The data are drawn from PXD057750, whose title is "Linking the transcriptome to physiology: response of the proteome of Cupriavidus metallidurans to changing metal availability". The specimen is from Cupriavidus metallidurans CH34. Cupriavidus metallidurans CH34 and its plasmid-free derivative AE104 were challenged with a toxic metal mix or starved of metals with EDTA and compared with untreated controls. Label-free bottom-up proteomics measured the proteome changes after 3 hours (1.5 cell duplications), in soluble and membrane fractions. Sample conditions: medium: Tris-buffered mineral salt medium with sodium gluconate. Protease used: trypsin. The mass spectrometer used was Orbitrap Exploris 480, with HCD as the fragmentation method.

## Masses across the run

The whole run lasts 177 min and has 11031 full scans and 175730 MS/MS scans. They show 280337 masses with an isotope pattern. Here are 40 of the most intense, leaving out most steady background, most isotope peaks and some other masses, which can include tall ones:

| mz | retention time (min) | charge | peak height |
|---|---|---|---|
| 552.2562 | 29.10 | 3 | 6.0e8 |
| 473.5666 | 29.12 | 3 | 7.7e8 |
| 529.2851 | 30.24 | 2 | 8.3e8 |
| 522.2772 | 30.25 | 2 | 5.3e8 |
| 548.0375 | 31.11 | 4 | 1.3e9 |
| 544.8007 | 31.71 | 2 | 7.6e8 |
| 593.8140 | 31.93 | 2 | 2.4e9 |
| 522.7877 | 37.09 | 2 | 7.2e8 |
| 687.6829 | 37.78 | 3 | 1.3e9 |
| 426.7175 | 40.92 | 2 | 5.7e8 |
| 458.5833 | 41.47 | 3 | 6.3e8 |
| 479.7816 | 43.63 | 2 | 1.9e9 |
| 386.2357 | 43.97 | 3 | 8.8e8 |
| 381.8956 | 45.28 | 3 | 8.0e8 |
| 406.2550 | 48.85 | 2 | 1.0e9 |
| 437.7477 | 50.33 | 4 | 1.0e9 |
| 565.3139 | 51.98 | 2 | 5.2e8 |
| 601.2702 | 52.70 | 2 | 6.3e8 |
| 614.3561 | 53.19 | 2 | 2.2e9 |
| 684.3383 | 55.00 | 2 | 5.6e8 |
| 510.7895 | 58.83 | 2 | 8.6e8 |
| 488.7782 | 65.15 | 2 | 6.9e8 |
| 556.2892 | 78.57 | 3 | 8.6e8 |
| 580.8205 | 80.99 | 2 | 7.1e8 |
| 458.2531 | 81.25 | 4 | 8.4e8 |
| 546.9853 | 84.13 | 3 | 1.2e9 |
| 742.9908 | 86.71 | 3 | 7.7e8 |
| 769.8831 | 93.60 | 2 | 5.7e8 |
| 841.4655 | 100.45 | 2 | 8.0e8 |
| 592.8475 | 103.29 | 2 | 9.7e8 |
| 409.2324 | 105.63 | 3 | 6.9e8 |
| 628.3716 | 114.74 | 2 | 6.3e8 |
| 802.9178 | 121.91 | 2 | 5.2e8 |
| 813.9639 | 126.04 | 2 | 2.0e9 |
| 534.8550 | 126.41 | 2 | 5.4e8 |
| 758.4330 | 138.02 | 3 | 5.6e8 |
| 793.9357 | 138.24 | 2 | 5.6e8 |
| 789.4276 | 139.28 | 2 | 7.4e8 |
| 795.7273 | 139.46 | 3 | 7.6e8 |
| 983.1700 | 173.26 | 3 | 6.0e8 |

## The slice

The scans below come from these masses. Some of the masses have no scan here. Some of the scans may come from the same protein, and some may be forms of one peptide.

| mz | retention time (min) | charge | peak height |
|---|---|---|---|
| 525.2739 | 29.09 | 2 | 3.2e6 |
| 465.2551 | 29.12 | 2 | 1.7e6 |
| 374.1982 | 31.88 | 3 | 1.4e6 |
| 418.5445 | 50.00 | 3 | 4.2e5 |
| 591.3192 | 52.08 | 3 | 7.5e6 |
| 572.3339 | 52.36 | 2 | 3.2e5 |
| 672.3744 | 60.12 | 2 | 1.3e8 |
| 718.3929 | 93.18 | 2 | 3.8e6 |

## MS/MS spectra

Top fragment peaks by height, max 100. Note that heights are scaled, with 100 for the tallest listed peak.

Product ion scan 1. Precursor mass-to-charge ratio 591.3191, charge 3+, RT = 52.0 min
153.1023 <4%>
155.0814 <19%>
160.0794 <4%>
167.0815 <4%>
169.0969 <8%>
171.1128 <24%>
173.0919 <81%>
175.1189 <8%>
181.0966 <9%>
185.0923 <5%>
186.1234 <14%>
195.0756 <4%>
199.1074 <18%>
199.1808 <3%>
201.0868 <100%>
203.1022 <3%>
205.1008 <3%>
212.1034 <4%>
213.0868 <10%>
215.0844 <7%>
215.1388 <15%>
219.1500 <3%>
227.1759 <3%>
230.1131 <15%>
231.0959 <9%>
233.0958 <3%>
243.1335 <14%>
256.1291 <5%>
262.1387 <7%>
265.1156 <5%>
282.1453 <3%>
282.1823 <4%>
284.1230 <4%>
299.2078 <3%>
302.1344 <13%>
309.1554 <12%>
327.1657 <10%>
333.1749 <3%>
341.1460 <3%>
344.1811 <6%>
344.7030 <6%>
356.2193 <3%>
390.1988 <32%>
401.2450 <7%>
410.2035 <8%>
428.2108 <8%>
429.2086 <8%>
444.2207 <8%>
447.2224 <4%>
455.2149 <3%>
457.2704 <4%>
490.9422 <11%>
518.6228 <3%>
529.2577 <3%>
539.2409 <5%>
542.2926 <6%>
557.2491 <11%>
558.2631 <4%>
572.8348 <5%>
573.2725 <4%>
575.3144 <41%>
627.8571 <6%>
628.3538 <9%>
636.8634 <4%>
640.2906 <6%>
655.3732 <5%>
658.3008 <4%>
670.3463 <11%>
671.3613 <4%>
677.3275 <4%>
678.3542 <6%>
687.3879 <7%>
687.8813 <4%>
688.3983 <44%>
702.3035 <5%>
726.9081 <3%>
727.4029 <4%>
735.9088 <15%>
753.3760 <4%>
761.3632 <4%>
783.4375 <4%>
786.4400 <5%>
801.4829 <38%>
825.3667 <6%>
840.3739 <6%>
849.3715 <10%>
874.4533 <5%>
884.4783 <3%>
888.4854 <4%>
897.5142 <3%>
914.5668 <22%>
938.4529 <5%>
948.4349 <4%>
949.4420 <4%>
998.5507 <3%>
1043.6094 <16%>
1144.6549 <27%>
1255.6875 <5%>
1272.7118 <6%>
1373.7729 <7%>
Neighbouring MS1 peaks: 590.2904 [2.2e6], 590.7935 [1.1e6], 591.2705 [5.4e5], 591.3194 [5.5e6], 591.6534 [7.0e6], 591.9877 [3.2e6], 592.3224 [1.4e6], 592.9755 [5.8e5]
Best match: AETPTQTEIIIK[+57.0215]GADK
Probability: 0.65
Could also be: AETPTQTEIIIKGADK[+57.0215] 0.10
Fragment assignments, assuming the first:
201.0868,b2
173.0919,a2
688.3983,y6
575.3144,y5
801.4829,y7
390.1988,y4
1144.6549,y10
171.1128,int TP-CO
914.5668,y8
199.1074,int TP
1043.6094,y9
215.1388,int EI-CO
735.9088,y13^2+
230.1131,int TQ
243.1335,int EI
302.1344,b3
309.1554,int PTQ-H2O
490.9422,y13^3+
213.0868,int ET-H2O
327.1657,int PTQ
628.3538,y11-NH3^2+
181.0966,int TP-H2O
231.0959,int ET
429.2086,int K[+57.0215]GAD
428.2108,int TPTQ
262.1387,y2
687.3879,y12^2+
1373.7729,y12
401.2450,y7^2+
1272.7118,y11
627.8571,y11-H2O^2+
840.3739,b8-H2O
344.7030,y6^2+
344.1811,int TEI
572.8348,y10^2+
786.4400,y14^2+
1255.6875,y11-NH3
212.1034,int TQ-H2O
284.1230,b3-H2O
636.8634,y11^2+
727.4029,y13-NH3^2+
726.9081,y13-H2O^2+
199.1808,int II-CO
333.1749,y3
203.1022,int ET-CO
227.1759,int II
299.2078,int IK[+57.0215]
356.2193,int EII

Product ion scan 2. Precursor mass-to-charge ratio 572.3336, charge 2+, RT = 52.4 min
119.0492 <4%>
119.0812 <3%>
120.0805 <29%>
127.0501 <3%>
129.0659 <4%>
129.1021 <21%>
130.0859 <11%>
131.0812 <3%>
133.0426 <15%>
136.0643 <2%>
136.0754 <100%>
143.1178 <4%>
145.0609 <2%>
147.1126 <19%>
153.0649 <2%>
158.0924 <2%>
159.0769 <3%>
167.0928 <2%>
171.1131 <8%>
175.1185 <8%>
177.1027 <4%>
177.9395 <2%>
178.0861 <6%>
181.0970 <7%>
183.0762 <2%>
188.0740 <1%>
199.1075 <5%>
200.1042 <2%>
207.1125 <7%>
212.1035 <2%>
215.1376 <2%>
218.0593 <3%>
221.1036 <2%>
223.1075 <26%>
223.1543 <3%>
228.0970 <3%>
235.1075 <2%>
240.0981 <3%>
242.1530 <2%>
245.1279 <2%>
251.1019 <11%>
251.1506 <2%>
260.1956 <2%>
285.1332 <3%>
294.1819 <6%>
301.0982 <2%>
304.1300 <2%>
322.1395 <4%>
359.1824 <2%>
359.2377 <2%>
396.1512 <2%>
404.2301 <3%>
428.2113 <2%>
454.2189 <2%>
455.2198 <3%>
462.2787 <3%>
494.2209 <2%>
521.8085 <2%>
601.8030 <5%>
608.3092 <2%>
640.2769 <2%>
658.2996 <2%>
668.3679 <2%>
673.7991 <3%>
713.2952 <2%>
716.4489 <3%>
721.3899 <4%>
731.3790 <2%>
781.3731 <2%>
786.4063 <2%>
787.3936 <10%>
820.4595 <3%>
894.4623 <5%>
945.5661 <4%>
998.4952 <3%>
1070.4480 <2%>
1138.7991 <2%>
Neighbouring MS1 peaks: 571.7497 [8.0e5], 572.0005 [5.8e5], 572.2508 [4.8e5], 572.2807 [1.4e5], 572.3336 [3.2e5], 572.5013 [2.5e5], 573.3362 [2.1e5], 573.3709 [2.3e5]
Best match: TPTQTEIIIK
Probability: 0.99
Could also be: none in contention
Fragment assignments:
129.1021,y1-H2O
147.1126,y1
130.0859,y1-NH3
171.1131,a2
181.0970,b2-H2O
199.1075,b2
945.5661,y8
716.4489,y6
260.1956,y2
428.2113,b4
658.2996,b6
521.8085,y9^2+

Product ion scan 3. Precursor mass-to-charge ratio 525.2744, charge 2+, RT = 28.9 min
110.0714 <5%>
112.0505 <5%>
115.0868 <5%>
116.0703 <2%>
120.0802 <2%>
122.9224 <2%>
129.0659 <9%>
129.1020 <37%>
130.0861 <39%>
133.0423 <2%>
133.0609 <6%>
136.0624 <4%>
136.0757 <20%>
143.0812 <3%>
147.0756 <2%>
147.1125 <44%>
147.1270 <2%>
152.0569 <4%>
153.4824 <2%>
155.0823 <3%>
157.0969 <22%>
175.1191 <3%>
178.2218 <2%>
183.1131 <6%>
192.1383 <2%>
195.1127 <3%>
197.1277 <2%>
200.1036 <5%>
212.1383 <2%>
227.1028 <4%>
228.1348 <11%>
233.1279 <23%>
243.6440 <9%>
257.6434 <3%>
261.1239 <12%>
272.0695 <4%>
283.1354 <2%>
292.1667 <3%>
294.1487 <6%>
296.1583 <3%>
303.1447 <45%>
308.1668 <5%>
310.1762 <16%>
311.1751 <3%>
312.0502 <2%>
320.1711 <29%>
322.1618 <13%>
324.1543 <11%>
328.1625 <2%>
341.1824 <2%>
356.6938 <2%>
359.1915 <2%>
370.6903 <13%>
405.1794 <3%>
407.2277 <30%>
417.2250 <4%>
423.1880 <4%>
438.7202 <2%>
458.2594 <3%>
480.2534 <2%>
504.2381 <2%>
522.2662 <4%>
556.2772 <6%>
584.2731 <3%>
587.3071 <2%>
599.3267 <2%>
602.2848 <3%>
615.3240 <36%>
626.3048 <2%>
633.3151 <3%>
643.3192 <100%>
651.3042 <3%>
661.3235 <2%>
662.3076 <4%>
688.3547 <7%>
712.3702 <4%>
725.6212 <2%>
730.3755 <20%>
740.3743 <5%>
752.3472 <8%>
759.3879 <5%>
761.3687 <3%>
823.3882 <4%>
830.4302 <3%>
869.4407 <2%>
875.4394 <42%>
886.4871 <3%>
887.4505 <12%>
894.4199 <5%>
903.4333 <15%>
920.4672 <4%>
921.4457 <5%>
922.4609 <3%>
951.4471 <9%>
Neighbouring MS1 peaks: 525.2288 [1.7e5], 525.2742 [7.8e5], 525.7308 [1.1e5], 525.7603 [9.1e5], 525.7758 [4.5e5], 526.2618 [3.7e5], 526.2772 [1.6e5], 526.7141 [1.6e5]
Best match: YRPPEPYK
Probability: 0.99
Could also be: none in contention
Fragment assignments:
643.3192,b5
303.1447,b2-NH3
147.1125,y1
875.4394,a7
130.0861,y1-NH3
129.1020,y1-H2O
615.3240,a5
407.2277,y3
320.1711,b2
233.1279,int PY-CO
136.0757,Imm-Y
730.3755,y6
310.1762,y2
903.4333,b7
370.6903,b6^2+
322.1618,b5^2+
261.1239,int PY
324.1543,int PPE
740.3743,b6
417.2250,b3
227.1028,int PE
712.3702,y6-H2O
886.4871,y7
292.1667,y2-H2O
633.3151,y5
195.1127,int PP
584.2731,int PPEPY
257.6434,b4^2+
480.2534,int RPPE
869.4407,y7-NH3

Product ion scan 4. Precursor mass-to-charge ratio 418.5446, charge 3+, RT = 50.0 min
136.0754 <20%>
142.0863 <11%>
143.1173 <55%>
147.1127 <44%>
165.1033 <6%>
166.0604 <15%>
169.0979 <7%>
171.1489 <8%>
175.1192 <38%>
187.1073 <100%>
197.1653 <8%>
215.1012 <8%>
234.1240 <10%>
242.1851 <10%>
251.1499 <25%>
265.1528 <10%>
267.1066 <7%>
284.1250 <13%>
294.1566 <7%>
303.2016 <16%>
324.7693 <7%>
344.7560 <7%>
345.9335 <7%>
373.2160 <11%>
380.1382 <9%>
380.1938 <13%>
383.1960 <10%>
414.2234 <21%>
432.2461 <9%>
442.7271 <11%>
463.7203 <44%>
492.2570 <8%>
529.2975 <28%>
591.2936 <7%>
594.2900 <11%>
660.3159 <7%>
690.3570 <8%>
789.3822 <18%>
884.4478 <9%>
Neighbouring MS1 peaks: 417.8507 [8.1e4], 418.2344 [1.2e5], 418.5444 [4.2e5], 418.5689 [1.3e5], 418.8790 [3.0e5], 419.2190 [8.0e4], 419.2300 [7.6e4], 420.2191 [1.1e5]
Best match: DVIHEMPEGVK
Probability: 0.99
Could also be: none in contention
Fragment assignments:
187.1073,a2
463.7203,y8^2+
147.1127,y1
529.2975,y5
251.1499,int IH
789.3822,y7
303.2016,y3
284.1250,int PEG
380.1938,int IHE
594.2900,b5
265.1528,y5^2+
432.2461,y4
215.1012,b2
267.1066,int HE

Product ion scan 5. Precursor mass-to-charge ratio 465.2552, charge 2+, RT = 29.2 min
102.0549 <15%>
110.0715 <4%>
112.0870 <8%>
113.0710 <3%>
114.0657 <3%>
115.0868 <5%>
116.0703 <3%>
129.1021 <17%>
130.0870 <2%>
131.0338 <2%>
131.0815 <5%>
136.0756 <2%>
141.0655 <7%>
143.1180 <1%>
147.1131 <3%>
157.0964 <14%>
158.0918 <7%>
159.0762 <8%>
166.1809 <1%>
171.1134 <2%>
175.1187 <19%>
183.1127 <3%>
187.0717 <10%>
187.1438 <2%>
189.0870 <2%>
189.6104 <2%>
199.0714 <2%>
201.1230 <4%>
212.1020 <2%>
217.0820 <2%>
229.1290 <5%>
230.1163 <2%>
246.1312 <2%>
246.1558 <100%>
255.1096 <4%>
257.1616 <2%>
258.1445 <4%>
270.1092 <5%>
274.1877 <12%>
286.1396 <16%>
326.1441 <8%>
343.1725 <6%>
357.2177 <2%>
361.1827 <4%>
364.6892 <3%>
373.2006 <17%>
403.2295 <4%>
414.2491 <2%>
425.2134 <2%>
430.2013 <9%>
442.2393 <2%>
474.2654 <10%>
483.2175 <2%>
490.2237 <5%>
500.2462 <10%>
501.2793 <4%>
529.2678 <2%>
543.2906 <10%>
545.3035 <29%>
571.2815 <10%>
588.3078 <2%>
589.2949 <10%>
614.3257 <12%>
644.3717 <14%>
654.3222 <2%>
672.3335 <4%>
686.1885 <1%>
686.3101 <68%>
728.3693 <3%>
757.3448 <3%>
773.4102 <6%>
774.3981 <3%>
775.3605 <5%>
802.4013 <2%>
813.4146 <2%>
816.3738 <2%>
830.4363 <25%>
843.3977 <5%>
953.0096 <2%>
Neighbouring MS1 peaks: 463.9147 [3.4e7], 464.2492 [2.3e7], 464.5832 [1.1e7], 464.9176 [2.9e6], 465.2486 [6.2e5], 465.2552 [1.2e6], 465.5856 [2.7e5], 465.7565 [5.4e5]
Best match: VGQ[+0.9840]VAAEVR
Probability: 0.99
Could also be: none in contention
Fragment assignments:
545.3035,y5
830.4363,y8
175.1187,y1
129.1021,a2
286.1396,b3
102.0549,Imm-E
157.0964,b2
644.3717,y6
274.1877,y2
474.2654,y4
112.0870,Imm-R-NH3
158.0918,y1-NH3
773.4102,y7
403.2295,y3
258.1445,a3
257.1616,y2-NH3
813.4146,y8-NH3

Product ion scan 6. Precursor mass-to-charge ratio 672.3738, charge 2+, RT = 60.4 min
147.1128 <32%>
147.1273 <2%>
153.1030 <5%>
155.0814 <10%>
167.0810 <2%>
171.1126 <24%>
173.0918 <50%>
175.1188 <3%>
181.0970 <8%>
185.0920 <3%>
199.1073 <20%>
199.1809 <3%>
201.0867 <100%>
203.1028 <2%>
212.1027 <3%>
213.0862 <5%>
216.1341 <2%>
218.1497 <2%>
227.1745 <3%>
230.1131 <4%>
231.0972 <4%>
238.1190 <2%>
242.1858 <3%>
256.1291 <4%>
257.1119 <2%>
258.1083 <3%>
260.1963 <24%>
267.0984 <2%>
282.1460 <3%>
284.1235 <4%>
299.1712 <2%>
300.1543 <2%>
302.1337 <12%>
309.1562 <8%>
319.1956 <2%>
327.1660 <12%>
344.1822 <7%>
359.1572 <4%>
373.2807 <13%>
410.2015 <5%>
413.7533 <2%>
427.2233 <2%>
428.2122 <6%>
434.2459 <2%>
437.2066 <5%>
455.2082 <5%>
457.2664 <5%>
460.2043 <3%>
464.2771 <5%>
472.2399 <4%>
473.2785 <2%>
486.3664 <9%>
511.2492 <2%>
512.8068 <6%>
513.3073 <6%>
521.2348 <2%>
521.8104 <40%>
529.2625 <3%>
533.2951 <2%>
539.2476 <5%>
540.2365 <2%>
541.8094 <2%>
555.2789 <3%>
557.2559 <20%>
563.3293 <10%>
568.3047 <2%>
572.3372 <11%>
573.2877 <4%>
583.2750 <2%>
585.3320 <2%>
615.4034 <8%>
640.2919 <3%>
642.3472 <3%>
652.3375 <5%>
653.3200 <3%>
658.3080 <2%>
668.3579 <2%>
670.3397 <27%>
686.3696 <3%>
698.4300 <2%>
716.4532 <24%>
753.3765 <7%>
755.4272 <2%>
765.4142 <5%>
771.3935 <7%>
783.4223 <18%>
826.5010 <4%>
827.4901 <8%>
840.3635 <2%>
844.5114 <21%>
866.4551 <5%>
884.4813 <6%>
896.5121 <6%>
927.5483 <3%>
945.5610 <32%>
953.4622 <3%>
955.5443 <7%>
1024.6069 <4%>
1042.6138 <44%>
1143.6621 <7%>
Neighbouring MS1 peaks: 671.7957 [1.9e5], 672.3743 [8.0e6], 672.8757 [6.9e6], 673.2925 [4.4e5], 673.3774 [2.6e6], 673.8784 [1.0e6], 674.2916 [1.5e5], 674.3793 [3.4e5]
Compared with scan 2, the neutral mass is about 200.08 Da heavier. Recurring here: that scan's y1, y2, y6, y8 and y9^2+.
Best match: AETPTQTEIIIK
Probability: 0.99
Could also be: none in contention
Fragment assignments:
201.0867,b2
173.0918,a2
1042.6138,y9
521.8104,y9^2+
147.1128,y1
945.5610,y8
670.3397,int PTQTEI
171.1126,int TP-CO
260.1963,y2
716.4532,y6
844.5114,y7
557.2559,int PTQTE
199.1073,int TP
373.2807,y3
302.1337,b3
327.1660,int PTQ
572.3372,y10^2+
563.3293,y10-H2O^2+
486.3664,y4
827.4901,y7-NH3
181.0970,int TP-H2O
309.1562,int PTQ-H2O
615.4034,y5
344.1822,int TEI
1143.6621,y10
428.2122,int TPTQ
513.3073,y9-H2O^2+ isotope
512.8068,y9-H2O^2+
213.0862,int ET-H2O
457.2664,int TEII
464.2771,y8-H2O^2+
284.1235,b3-H2O
230.1131,int TQ
472.2399,int QTEI
826.5010,y7-H2O
231.0972,int ET
1024.6069,y9-H2O
359.1572,int QTE
212.1027,int TQ-H2O
953.4622,b9-H2O
460.2043,int TQTE
282.1460,int TPT-H2O
199.1809,int II-CO
242.1858,y2-H2O
227.1745,int II
927.5483,y8-H2O
203.1028,int ET-CO
300.1543,int TPT
413.7533,y7-H2O^2+

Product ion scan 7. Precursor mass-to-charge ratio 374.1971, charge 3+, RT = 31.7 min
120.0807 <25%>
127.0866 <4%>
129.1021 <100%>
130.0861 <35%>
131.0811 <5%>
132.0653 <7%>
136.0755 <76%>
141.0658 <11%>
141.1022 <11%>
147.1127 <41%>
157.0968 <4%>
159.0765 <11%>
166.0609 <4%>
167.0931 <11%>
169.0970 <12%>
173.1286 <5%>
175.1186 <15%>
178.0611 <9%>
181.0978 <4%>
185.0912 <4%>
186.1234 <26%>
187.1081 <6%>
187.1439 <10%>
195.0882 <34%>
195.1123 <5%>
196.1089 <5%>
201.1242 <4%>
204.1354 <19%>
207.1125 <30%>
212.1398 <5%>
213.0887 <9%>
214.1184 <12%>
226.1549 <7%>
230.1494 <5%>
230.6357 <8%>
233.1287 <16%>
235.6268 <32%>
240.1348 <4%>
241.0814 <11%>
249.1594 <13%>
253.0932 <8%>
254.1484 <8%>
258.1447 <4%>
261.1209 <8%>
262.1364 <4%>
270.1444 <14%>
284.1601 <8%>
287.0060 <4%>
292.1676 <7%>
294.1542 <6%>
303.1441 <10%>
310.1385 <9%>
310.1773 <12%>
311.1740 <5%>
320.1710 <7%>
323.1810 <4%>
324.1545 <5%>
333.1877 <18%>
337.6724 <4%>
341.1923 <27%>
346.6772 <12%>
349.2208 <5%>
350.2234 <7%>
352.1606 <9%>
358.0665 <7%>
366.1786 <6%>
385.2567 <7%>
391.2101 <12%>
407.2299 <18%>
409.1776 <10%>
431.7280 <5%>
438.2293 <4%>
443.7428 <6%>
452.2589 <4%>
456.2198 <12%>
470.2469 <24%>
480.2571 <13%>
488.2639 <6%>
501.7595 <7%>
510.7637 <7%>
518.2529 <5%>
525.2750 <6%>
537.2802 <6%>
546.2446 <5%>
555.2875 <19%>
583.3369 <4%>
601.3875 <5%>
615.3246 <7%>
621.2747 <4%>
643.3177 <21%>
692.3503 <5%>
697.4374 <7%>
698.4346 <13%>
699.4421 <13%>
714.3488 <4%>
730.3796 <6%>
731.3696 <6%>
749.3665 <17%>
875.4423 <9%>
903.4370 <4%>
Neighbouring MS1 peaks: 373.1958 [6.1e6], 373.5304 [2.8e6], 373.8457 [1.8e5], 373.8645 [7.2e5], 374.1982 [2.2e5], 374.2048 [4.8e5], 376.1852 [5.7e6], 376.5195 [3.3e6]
Compared with scan 3, the neutral mass is about 71.04 Da heavier. Shared peaks include that scan's y1, y2, y3 and y6. Shifted by that mass: that scan's b2 to 391.2101 (b3 here), b3 to 488.2639 (b4 here).
Best match: AYRPPEPYK
Probability: 0.99
Could also be: none in contention
Fragment assignments:
129.1021,y1-H2O
136.0755,Imm-Y
147.1127,y1
130.0861,y1-NH3
235.6268,b4-H2O^2+
207.1125,a2
470.2469,b4-H2O
407.2299,y3
480.2571,int RPPE
310.1773,y2
391.2101,b3
284.1601,b5-H2O^2+
292.1676,y2-H2O
525.2750,y8^2+
443.7428,y7^2+
488.2639,b4
730.3796,y6
324.1545,int PPE
196.1089,b3^2+

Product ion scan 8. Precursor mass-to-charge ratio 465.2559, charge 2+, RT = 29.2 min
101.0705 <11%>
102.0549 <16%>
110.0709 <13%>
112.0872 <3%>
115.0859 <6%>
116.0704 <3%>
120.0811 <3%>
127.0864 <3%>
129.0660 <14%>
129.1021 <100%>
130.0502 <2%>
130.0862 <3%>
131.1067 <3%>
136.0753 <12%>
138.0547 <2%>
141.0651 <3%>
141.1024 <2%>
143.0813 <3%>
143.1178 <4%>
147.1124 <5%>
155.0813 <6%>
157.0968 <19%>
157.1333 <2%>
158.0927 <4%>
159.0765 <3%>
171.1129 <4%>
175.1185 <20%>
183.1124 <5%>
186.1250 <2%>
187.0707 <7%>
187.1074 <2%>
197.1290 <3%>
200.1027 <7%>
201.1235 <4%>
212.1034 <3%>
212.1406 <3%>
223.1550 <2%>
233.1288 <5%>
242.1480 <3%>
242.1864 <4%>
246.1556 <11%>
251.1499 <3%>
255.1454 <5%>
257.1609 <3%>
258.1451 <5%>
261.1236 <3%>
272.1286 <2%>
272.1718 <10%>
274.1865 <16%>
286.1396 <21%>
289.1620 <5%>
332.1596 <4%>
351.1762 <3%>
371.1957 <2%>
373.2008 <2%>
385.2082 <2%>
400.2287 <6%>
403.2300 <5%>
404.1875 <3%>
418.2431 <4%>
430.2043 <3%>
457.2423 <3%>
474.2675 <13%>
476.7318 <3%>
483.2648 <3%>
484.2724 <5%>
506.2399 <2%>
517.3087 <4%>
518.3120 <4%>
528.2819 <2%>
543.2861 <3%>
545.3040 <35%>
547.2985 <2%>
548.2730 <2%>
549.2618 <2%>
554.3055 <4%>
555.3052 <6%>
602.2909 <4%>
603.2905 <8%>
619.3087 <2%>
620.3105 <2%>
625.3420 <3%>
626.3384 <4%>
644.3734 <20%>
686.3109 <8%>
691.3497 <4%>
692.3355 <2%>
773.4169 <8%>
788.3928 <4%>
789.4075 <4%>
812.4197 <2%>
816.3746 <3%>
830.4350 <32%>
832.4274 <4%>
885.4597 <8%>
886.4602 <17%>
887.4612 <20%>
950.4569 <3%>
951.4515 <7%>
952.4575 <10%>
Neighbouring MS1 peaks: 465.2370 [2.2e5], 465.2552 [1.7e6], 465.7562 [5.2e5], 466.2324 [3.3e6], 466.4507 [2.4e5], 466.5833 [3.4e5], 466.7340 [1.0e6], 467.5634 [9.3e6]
The same precursor as scan 5 and at about the same time. The peaks in common include scan 5's y1, y2, y3, y4, y5, y6, y7 and y8.
Best match: VGQ[+0.9840]VAAEVR
Probability: 0.99
Could also be: none in contention
Fragment assignments:
129.1021,a2
545.3040,y5
830.4350,y8
286.1396,b3
644.3734,y6
175.1185,y1
157.0968,b2
274.1865,y2
102.0549,Imm-E
474.2675,y4
773.4169,y7
187.0707,int GQ[+0.9840]
115.0859,int AA-CO
258.1451,a3
403.2300,y3
158.0927,y1-NH3
171.1129,int VA
143.1178,int VA-CO
159.0765,int GQ[+0.9840]-CO
112.0872,Imm-R-NH3
257.1609,y2-NH3
143.0813,int AA
457.2423,y4-NH3
242.1480,int VAA
812.4197,y8-H2O
385.2082,b4
528.2819,y5-NH3

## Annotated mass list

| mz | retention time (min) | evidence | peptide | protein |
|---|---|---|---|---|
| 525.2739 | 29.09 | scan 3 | YRPPEPYK | rplF |
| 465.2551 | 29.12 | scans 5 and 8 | VGQ[+0.9840]VAAEVR | rplF |
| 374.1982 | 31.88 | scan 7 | AYRPPEPYK | rplF |
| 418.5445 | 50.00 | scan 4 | DVIHEMPEGVK | rplF |
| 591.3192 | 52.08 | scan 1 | AETPTQTEIIIK[+57.0215]GADK (uncertain) | rplF, if the peptide is right |
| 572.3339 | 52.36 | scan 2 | TPTQTEIIIK | rplF |
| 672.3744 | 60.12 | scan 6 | AETPTQTEIIIK | rplF |
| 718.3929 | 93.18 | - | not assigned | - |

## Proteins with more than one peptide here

- Scans 2, 3, 4, 5, 6, 7 and 8: 6 peptides of Large ribosomal subunit protein uL6 (rplF, Q1LI52). These scans cover residues 112-134 and 141-158 of its 177 residues. Scan 1 may belong here too.